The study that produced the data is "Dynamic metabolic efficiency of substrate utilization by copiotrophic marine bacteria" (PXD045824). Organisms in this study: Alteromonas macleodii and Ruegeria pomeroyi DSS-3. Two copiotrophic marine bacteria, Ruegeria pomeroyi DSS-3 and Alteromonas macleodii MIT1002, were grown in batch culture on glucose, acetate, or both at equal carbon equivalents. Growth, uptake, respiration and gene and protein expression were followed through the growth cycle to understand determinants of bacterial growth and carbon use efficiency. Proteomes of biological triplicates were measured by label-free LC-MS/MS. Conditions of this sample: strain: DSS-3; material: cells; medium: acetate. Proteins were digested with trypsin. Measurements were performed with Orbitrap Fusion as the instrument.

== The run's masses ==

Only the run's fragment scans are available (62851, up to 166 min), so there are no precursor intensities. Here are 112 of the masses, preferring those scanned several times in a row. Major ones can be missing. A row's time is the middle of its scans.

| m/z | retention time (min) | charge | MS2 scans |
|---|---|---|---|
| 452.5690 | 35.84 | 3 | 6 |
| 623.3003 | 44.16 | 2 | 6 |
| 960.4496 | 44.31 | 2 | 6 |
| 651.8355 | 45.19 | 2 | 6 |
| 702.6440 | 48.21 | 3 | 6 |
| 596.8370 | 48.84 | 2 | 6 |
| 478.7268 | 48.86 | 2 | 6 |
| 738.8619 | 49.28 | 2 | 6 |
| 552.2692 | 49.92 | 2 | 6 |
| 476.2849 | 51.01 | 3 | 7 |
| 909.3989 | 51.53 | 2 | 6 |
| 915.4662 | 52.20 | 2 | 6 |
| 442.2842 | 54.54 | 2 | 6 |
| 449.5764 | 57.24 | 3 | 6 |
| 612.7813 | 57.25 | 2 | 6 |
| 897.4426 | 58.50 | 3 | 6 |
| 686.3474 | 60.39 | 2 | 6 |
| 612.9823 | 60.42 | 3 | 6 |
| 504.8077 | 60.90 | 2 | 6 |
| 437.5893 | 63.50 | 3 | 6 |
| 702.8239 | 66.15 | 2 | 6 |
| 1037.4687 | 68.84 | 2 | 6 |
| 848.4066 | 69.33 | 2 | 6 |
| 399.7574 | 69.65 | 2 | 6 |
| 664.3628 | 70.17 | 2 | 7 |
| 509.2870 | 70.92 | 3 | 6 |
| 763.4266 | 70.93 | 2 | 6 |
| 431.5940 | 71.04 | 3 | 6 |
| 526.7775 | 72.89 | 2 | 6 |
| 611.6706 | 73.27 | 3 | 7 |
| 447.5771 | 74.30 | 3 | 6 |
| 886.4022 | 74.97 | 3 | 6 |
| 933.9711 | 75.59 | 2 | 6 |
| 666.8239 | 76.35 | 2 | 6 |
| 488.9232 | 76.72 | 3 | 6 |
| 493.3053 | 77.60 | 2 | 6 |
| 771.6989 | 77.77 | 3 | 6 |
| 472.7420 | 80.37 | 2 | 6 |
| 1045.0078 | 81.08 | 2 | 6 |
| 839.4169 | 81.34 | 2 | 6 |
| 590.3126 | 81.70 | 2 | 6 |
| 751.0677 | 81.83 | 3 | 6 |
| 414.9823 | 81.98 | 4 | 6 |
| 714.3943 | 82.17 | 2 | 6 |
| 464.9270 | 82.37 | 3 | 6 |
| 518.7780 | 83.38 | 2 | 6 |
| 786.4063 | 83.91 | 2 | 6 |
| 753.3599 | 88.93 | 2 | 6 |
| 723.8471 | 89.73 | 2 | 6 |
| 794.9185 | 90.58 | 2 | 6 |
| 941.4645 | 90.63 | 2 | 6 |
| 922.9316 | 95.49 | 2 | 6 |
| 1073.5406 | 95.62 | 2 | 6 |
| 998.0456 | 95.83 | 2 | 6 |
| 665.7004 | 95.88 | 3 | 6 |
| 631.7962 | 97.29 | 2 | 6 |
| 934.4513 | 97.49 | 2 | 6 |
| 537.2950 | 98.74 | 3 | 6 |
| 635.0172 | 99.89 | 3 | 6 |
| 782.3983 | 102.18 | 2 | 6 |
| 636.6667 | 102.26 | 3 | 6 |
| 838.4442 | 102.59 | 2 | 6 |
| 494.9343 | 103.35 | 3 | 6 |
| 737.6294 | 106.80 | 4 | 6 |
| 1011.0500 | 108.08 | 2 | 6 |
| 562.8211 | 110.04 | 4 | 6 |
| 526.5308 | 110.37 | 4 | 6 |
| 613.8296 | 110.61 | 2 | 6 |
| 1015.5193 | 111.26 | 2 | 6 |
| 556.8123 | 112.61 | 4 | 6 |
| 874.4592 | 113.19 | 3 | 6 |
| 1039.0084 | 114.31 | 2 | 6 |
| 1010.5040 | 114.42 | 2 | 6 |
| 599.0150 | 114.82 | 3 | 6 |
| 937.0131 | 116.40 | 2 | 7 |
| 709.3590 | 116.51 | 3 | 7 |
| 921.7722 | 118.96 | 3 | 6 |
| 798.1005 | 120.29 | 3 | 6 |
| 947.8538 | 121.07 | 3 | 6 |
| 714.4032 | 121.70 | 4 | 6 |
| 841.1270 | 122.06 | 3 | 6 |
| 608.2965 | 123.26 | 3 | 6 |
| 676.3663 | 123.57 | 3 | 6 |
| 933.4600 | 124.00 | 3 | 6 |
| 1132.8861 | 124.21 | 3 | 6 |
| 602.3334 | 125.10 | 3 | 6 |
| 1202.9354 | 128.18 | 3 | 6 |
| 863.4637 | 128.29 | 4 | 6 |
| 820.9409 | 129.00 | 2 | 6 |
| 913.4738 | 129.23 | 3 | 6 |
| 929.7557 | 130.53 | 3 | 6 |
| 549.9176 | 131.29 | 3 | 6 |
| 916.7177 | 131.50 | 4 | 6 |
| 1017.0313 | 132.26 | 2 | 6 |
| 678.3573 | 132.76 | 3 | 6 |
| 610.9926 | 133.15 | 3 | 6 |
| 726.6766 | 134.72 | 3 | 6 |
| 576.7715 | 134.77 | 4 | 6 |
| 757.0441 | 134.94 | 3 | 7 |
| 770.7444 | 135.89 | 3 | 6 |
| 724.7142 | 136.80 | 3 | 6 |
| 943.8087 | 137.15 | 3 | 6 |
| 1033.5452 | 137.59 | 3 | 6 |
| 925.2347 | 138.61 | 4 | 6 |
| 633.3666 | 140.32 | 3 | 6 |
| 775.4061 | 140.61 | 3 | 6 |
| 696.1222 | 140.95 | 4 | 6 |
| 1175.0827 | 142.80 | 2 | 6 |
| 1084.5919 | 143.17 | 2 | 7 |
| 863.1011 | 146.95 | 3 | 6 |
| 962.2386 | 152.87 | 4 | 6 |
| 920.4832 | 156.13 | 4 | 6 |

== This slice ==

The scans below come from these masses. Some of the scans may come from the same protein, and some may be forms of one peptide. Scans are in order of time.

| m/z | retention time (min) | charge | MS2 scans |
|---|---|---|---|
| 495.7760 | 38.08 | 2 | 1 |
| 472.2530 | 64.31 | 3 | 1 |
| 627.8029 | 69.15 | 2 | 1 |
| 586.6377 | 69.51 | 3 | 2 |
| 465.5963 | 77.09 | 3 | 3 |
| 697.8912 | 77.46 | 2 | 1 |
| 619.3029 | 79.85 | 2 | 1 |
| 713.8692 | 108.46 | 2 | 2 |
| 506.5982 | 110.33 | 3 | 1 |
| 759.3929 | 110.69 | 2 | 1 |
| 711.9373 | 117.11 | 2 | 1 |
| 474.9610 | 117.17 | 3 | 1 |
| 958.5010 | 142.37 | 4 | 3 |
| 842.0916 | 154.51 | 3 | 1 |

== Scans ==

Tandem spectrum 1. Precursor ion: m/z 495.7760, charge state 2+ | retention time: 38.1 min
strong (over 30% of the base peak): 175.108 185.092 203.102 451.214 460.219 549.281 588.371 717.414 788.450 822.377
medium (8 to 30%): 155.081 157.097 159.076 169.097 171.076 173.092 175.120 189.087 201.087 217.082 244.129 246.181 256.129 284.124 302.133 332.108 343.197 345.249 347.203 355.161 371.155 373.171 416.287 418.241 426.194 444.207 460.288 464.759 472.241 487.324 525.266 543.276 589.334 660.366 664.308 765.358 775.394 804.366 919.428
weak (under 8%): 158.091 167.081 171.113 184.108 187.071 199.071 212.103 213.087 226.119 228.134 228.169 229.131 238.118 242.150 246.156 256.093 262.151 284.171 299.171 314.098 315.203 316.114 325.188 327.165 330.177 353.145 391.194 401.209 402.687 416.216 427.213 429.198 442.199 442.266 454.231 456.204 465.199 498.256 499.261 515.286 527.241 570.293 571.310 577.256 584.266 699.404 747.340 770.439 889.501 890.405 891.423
Hits: {"TTAETAAVVK": 0.99}
Labelled peaks: a2 175.108, b2-H2O 185.092, b2 203.102, y2-H2O 228.169, int(AAV) 242.150, int(TAA) 244.129, y2 246.181, b3-H2O 256.129, int(TAE-H2O) 284.124, int(TAE) 302.133, int(TAAV) 343.197, y3 345.249, int(AETA) 373.171, y4 416.287, y5 487.324, y6 588.371, y7-H2O 699.404, y7 717.414, y8-H2O 770.439, y8 788.450, y9 889.501
Probable second peptide in the scan: APGTDMATAR, 2+, precursor 495.74. Ions: b2 169.097, y1 175.120, b3 226.119, y2 246.156, b4 327.165, y3 347.203, y4 418.241, y5 549.281, y6 664.308, y7 765.358, y8 822.377, y9 919.428

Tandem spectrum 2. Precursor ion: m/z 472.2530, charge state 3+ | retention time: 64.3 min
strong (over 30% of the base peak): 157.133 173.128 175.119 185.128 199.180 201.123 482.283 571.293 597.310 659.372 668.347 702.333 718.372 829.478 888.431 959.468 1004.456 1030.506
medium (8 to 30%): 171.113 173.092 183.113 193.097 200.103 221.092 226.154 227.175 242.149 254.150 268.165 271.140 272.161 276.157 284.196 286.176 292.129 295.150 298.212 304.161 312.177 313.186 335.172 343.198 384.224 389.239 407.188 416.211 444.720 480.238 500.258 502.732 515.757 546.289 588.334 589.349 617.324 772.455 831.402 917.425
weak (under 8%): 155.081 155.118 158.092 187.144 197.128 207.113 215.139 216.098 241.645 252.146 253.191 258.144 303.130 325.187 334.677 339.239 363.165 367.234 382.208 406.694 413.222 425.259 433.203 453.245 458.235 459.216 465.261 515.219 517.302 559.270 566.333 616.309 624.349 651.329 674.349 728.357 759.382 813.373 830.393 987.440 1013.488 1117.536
Hits: {"IATVAAGYADGLHR": 0.99}
Labelled peaks: int(AT-H2O) 155.081, a2 157.133, y1-NH3 158.092, int(VA) 171.113, int(AT) 173.092, int(TV-CO) 173.128, y1 175.119, int(TV-H2O) 183.113, b2 185.128, int(GY-CO) 193.097, int(AAG) 200.103, int(TV) 201.123, int(GY) 221.092, y4++ 241.645, int(VAA) 242.149, int(ATV-H2O) 254.150, b3-H2O 268.165, int(ATV) 272.161, b3 286.176, int(AGY) 292.129, y2-NH3 295.150, y2 312.177, y6++ 334.677, int(ATVA) 343.198, int(AAGY) 363.165, b4-H2O 367.234, y7++ 416.211, y3 425.259, y8++ 444.720, y4-NH3 465.261, y9++ 480.238, y4 482.283, y10++ 515.757, b7-H2O 566.333, y5 597.310, y13++ 651.329, y6 668.347, y8 888.431, y9 959.468, y10-NH3 1013.488, y10 1030.506
Probable second peptide in the scan: LITALEER, 2+, precursor 472.77. Ions: b2 227.175, y2 304.161, y3 433.203, y4 546.289, y5 617.324, y6 718.372

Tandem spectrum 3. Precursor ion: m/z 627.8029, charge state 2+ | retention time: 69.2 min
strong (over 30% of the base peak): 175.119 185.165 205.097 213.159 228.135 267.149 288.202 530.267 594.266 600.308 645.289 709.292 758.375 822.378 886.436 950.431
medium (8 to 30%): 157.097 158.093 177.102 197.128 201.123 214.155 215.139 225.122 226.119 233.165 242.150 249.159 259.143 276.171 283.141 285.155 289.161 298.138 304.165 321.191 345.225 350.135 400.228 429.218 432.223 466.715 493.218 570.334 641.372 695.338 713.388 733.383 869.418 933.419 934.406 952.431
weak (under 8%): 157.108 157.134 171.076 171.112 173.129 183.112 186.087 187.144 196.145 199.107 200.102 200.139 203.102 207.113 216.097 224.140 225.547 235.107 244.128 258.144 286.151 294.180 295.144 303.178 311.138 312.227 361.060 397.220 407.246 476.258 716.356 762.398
Hits: {"FGVQLDTGM[+15.9949]NR via the M+1 peak": 0.99}
Labelled peaks: y1-H2O 157.108, y1-NH3 158.093, y1 175.119, a2 177.102, b2 205.097, a3 276.171, int(GVQ) 285.155, b3-H2O 286.151, y2 289.161, b3 304.165, y4-CH4SO 429.218, b4 432.223, y8-H2O++ 466.715, y4 493.218, y5-CH4SO 530.267, y5 594.266, y6-CH4SO 645.289, y6 709.292, y7-CH4SO 758.375, y7 822.378, y8-CH4SO 886.436, y8 950.431

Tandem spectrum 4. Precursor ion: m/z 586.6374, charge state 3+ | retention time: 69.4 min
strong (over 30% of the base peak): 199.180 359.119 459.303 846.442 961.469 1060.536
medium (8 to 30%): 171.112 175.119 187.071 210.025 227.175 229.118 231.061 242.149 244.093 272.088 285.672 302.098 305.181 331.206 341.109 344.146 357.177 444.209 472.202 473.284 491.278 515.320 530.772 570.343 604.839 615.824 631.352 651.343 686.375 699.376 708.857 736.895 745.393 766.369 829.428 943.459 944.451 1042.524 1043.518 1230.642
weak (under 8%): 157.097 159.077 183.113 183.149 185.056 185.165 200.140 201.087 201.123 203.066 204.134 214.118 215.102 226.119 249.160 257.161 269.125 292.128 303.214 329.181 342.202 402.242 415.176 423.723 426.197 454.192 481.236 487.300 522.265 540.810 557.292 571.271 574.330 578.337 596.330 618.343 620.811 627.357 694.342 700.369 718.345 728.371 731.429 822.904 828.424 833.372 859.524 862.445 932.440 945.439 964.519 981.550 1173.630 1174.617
Hits: no confident match

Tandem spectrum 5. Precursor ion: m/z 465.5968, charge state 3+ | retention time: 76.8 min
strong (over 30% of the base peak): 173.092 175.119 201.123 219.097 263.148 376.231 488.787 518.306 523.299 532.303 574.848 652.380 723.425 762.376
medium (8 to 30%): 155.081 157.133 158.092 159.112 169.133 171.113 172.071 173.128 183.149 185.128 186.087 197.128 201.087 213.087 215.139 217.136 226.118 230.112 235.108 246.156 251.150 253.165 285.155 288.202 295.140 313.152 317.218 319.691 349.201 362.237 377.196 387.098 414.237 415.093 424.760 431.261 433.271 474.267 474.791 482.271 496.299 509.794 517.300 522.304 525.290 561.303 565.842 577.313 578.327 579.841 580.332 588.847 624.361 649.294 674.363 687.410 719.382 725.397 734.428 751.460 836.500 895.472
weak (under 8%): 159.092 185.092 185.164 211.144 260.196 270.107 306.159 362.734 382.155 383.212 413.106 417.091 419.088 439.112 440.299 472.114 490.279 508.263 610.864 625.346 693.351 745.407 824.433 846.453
Hits: {"RRPDLLPQSLAE": 0.65, "RRPDLLPQSIAE": 0.35}
These differ only by I and L, which have the same mass.
Labelled peaks (first sequence): y2-H2O 201.087, y2 219.097, b4++ 263.148, int(PQS-H2O) 295.140, int(PQS) 313.152, b5++ 319.691, b6++ 376.231, b7++ 424.760, int(RPDL) 482.271, b8++ 488.787, b4-NH3 508.263, b9-H2O++ 523.299, b4 525.290, b9++ 532.303, b10-H2O++ 579.841, b10-NH3++ 580.332, b10++ 588.847, b11++ 624.361, b6-NH3 734.428, b6 751.460

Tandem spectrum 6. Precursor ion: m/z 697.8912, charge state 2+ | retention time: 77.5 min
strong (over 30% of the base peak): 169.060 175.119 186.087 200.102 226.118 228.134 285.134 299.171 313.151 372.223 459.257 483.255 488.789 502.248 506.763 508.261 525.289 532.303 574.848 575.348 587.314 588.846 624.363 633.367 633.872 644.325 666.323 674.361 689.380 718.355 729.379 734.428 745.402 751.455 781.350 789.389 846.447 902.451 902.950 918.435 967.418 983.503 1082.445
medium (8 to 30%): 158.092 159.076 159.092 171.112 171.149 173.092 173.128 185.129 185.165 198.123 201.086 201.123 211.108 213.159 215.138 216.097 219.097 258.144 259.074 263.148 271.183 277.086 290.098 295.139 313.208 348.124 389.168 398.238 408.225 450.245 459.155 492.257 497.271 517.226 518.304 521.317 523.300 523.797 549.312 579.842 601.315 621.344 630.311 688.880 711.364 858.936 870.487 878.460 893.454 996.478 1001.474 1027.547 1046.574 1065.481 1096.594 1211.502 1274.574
Hits: {"RRPDLLPQSLAE": 0.65, "RRPDLLPQSIAE": 0.35}
These differ only by I and L, which have the same mass.
Labelled peaks (first sequence): y2-H2O 201.086, y2 219.097, int(PQS-H2O) 295.139, int(PQS) 313.151, b2 313.208, b8++ 488.789, int(PQSLA) 497.271, b4-NH3 508.261, b9-H2O++ 523.300, b9-NH3++ 523.797, b4 525.289, b9++ 532.303, b10-H2O++ 579.842, b10++ 588.846, b5-NH3 621.344, b11++ 624.363, y6 644.325, parent-H2O++ 688.880, parent-NH3++ 689.380, b6-NH3 734.428, b6 751.455, y8 870.487, b9-NH3 1046.574
Probable second peptide in the scan: GQEDWDSEFQR, 2+, precursor 698.79. Ions: y1 175.119, b2 186.087, y3 450.245, y5 666.323, y6 781.350, y9 1211.502

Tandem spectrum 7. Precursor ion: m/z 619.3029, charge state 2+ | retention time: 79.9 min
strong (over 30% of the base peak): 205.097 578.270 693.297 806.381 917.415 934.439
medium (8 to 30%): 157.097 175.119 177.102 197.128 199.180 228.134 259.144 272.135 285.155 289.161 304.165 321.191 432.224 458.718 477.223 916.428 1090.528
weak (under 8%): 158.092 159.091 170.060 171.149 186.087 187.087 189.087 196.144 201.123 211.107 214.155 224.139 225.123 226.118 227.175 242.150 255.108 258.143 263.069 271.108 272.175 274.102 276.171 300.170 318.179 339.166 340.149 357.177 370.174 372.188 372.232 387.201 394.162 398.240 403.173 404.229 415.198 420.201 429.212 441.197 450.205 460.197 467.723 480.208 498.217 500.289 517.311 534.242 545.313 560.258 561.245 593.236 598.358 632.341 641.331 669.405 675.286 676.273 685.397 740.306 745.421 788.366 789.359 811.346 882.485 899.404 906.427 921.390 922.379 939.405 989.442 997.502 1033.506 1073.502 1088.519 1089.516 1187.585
Hits: {"FGVQLDTGMNR": 0.99}
Labelled peaks: int(GV) 157.097, y1-NH3 158.092, y1 175.119, a2 177.102, b2-H2O 187.087, b2 205.097, int(QL-CO) 214.155, int(VQ) 228.134, int(QL) 242.150, y2-NH3 272.135, int(DTG) 274.102, a3 276.171, int(GVQ) 285.155, y2 289.161, b3 304.165, int(QLD) 357.177, int(GVQL) 398.240, y3-NH3 403.173, a4 404.229, b4-NH3 415.198, y3 420.201, b4 432.224, y8-H2O++ 458.718, y4-NH3 460.197, y8++ 467.723, y4 477.223, y5-H2O 560.258, y5-NH3 561.245, y5 578.270, y6-H2O 675.286, y6-NH3 676.273, y6 693.297, y7-H2O 788.366, y7-NH3 789.359, y7 806.381, y8-H2O 916.428, y8-NH3 917.415, y8 934.439, y9 1033.506, y10-NH3 1073.502, y10 1090.528
Probable second peptide in the scan: LIANYGAGVDHIDVATAR, 3+, precursor 619.33. Ions: b2 227.175, y5 517.311, b6 632.341, y7 745.421, y9 997.502

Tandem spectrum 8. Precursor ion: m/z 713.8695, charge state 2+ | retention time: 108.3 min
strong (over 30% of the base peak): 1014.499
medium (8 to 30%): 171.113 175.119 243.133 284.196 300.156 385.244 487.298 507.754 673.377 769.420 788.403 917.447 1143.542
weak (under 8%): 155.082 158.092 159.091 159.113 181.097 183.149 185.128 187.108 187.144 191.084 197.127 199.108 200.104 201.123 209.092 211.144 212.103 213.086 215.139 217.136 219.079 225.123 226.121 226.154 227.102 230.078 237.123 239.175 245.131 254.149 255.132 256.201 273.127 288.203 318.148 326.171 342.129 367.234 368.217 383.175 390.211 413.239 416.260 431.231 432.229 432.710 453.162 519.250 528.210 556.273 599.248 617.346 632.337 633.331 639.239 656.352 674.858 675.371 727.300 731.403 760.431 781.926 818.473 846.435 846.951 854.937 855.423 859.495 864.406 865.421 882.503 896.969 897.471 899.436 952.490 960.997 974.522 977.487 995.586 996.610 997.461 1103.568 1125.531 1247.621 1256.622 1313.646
Hits: {"LGLEPEDWAQLR": 0.99}
Labelled peaks: y1-NH3 158.092, W immonium 159.091, b2 171.113, y1 175.119, int(EP-CO) 199.108, int(AQ) 200.104, int(EP-H2O) 209.092, int(LE-CO) 215.139, int(LE-H2O) 225.123, int(EP) 227.102, int(LE) 243.133, a3 256.201, b3 284.196, y2 288.203, int(GLE) 300.156, int(PED) 342.129, a4 385.244, b4 413.239, y3 416.260, y4 487.298, y8++ 507.754, int(PEDW) 528.210, int(PEDWA) 599.248, y5-NH3 656.352, y5 673.377, int(PEDWAQ) 727.300, y6 788.403, y7-H2O 899.436, y7 917.447, y8 1014.499, y9-H2O 1125.531, y9 1143.542, y10 1256.622, y11 1313.646
Probable second peptide in the scan: SVMLILPVPATER, 2+, precursor 713.41. Ions: b2 187.108, b3 318.148, b4 431.231, y7 769.420, y8 882.503, y9 995.586

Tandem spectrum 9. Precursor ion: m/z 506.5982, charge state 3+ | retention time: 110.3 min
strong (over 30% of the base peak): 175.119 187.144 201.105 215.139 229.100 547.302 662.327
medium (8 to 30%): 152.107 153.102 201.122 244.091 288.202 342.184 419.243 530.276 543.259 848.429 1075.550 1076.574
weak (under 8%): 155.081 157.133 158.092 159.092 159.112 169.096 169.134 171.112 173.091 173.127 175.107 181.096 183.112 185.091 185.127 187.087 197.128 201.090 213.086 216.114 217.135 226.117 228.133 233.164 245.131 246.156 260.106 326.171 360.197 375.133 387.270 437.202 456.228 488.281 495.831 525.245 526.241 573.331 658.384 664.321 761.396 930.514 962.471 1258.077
Hits: {"LTPMINSVDQMLR": 0.99}
Labelled peaks: y1-NH3 158.092, y1 175.119, a2 187.144, b2-H2O 197.128, int(PM-CO) 201.105, b2 215.139, int(MI-CO) 217.135, int(IN) 228.133, int(PM) 229.100, int(DQ) 244.091, int(MI) 245.131, int(QM) 260.106, y2 288.202, int(PMI) 342.184, int(DQM) 375.133, y3 419.243, int(PMIN) 456.228, y4-NH3 530.276, int(PMINS) 543.259, y4 547.302, y5 662.327, y6 761.396, y7 848.429, y8 962.471, y9 1075.550

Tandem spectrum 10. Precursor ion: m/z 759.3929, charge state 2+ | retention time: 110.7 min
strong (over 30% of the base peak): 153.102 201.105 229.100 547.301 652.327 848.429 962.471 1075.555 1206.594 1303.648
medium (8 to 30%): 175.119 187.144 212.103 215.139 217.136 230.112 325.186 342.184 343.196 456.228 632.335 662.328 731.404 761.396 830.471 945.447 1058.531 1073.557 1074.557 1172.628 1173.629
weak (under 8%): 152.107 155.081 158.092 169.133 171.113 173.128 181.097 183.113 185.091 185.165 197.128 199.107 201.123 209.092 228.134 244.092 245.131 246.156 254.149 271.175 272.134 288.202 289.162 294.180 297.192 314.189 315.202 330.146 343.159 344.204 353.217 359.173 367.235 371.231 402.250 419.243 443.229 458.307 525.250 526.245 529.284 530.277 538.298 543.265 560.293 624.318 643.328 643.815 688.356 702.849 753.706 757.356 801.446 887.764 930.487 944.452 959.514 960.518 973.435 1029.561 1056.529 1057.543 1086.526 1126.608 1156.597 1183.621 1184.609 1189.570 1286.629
Same neutral mass as scan 9, at another charge and at about the same time. Recurring here: that scan's y2, y3, y4, y5, y6, y7, y8 and y9.
Hits: {"LTPMINSVDQMLR": 0.99}
Labelled peaks: y1-NH3 158.092, int(TP-CO) 171.113, y1 175.119, int(TP-H2O) 181.097, a2 187.144, b2-H2O 197.128, int(TP) 199.107, int(PM-CO) 201.105, b2 215.139, int(MI-CO) 217.136, int(IN) 228.134, int(PM) 229.100, int(DQ) 244.092, int(MI) 245.131, y2-NH3 271.175, y2 288.202, b3-H2O 294.180, int(TPM) 330.146, int(PMI) 342.184, int(VDQ) 343.159, int(MIN) 359.173, y3 419.243, b4 443.229, int(PMIN) 456.228, y4-NH3 530.277, y4 547.301, y11-H2O++ 643.328, y11-NH3++ 643.815, y11++ 652.327, y5 662.328, y12++ 702.849, y6 761.396, y7 848.429, y8-H2O 944.452, y8-NH3 945.447, y8 962.471, y9-H2O 1057.543, y9-NH3 1058.531, y9 1075.555, y10-NH3 1189.570, y10 1206.594, y11-NH3 1286.629, y11 1303.648
Probable second peptide in the scan: AASLVNEVVTEINR, 2+, precursor 757.91. Ions: b3 230.112, y2 289.162, b4 343.196, y5 632.335, y6 731.404, y7 830.471, y8 959.514, y9 1073.557, y10 1172.628

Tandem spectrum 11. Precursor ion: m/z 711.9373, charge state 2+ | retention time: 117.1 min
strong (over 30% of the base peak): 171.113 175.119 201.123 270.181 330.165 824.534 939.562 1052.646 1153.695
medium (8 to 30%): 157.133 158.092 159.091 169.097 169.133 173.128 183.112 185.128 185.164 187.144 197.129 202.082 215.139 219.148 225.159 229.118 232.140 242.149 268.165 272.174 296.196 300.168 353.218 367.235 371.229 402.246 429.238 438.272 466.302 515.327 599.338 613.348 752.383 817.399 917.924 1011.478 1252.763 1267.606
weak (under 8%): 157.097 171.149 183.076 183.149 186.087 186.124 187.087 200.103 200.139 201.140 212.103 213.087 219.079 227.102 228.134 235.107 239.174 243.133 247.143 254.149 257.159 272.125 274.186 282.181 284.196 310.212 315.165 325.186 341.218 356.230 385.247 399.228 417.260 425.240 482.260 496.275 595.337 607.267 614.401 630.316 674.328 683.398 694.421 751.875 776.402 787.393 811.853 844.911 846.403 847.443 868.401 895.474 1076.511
Hits: {"AVVTLDLPVIQVR": 0.99}
Labelled peaks: y1-NH3 158.092, int(PV-CO) 169.133, b2 171.113, int(VT-CO) 173.128, y1 175.119, int(VT-H2O) 183.112, int(TL-CO) 187.144, int(PV) 197.129, int(QV-CO) 200.139, int(VT) 201.123, int(TL) 215.139, int(QV) 228.134, int(LD) 229.118, int(IQ) 242.149, y2-NH3 257.159, b3 270.181, y2 274.186, int(LPV) 310.212, int(TLD) 330.165, int(VIQ) 341.218, b4-H2O 353.218, y6++ 356.230, b4 371.229, y3 402.246, int(DLPV) 425.240, int(PVIQ) 438.272, b5-H2O 466.302, y4 515.327, b6 599.338, y5 614.401, y7 824.534, y8 939.562, y9 1052.646, y10 1153.695, y11 1252.763

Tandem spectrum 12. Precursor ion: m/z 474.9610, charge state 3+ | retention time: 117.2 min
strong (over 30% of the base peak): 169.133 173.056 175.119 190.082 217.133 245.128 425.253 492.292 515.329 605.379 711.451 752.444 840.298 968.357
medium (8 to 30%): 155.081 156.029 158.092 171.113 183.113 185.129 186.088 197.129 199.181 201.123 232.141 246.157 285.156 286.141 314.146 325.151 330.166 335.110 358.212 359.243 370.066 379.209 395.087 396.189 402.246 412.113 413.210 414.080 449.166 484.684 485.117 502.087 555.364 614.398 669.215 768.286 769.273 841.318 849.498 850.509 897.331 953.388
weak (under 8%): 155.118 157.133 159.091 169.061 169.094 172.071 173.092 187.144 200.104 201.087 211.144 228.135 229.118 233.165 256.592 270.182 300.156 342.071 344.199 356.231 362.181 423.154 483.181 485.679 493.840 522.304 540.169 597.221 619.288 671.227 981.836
The same neutral mass as scan 11, at another charge and at about the same time. Shared peaks include that scan's b2, b3, y1, y3, y4, y5 and y6++.
Hits: {"AVVTLDLPVIQVR": 0.90}
Labelled peaks: y1-NH3 158.092, b2 171.113, y1 175.119, b3 270.182, y6++ 356.231, y3 402.246, y4 515.329, y5 614.398, y6 711.451
Probable second peptide in the scan: VPFLLFGR, 2+, precursor 474.79. Ions: b2 197.129, y2 232.141, b3 344.199, y3 379.209, y4 492.292, y5 605.379, y6 752.444, y7 849.498

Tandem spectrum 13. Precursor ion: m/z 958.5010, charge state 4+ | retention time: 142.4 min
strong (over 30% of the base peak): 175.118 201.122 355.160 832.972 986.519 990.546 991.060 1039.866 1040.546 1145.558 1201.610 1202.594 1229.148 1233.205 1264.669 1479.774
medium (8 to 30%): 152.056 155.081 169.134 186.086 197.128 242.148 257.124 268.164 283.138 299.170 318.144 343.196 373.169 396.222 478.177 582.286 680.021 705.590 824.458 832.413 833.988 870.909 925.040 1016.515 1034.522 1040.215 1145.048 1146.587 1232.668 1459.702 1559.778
Hits: not identified

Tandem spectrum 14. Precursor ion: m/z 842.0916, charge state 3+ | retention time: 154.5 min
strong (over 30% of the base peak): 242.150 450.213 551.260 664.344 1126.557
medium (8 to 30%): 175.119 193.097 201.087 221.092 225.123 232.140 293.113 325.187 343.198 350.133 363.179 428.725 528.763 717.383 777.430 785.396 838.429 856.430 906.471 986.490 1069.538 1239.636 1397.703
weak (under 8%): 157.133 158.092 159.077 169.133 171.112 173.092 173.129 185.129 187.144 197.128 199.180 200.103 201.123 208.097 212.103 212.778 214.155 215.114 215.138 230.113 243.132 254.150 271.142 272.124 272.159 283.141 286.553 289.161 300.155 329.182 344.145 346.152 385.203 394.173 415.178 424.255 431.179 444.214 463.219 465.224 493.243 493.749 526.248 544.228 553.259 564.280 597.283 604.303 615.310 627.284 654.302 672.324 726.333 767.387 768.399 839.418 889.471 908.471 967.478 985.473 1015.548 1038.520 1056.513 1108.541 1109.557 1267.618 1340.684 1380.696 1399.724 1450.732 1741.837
Hits: {"LQTVDDLAEAAGTIGYEILTSMGR": 0.99}
Labelled peaks: int(LA-CO) 157.133, y1-NH3 158.092, int(GT) 159.077, int(IG) 171.112, int(AE-CO) 173.092, int(TV-CO) 173.129, y1 175.119, int(LA) 185.129, int(TI-CO) 187.144, int(GY-CO) 193.097, int(TI-H2O) 197.128, int(AAG) 200.103, int(AE) 201.087, int(TV) 201.123, int(QT-H2O) 212.103, a2 214.155, y2-NH3 215.114, int(TI) 215.138, int(GY) 221.092, b2-NH3 225.123, int(QT) 230.113, y2 232.140, b2 242.150, int(EI) 243.132, int(GTI-H2O) 254.150, int(AEA) 272.124, int(GTI) 272.159, int(YE) 293.113, int(DLA) 300.155, b3-H2O 325.187, int(QTV) 329.182, b3 343.198, int(DDL) 344.145, y3-NH3 346.152, int(GYE) 350.133, y3 363.179, b4-H2O 424.255, int(TVDD) 431.179, y4 450.213, int(IGYE) 463.219, y5 551.260, b6-H2O 654.302, y6 664.344, b6 672.324, b7-H2O 767.387, y7 777.430, b7 785.396, b8-H2O 838.429, b8-NH3 839.418, b8 856.430, y8 906.471, b9-H2O 967.478, b9 985.473, b10-H2O 1038.520, b10 1056.513, y9 1069.538, y10-H2O 1108.541, b11-H2O 1109.557, y10 1126.557, y11 1239.636, b13-H2O 1267.618, y12 1340.684, b14-H2O 1380.696, y13 1397.703, y14-H2O 1450.732

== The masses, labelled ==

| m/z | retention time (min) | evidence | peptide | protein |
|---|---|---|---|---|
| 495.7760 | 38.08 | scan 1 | TTAETAAVVK | alr |
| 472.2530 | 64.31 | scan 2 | IATVAAGYADGLHR | alr |
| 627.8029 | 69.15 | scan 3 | FGVQLDTGM[+15.9949]NR via the M+1 peak | alr |
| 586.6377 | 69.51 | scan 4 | no label | - |
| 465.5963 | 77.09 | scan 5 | RRPDLLPQSLAE (I or L uncertain) | alr |
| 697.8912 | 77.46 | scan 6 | RRPDLLPQSLAE (I or L uncertain) | alr |
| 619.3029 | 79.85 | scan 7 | FGVQLDTGMNR | alr |
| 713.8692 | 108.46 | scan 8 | LGLEPEDWAQLR | alr |
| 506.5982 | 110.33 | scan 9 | LTPMINSVDQMLR | alr |
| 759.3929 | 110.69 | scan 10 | LTPMINSVDQMLR | alr |
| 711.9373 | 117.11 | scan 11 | AVVTLDLPVIQVR | alr |
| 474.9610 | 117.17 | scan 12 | AVVTLDLPVIQVR | alr |
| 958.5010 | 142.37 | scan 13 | no label | - |
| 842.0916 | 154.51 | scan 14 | LQTVDDLAEAAGTIGYEILTSMGR | alr |

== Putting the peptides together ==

- Scans 1, 2, 3, 5, 6, 7, 8, 9, 10, 11, 12 and 14: 8 peptides of Alanine racemase (alr, Q5LQ26). These scans cover residues 28-37, 100-112, 122-144, 224-236, 258-271, 317-340 and 366-377 of its 377 residues.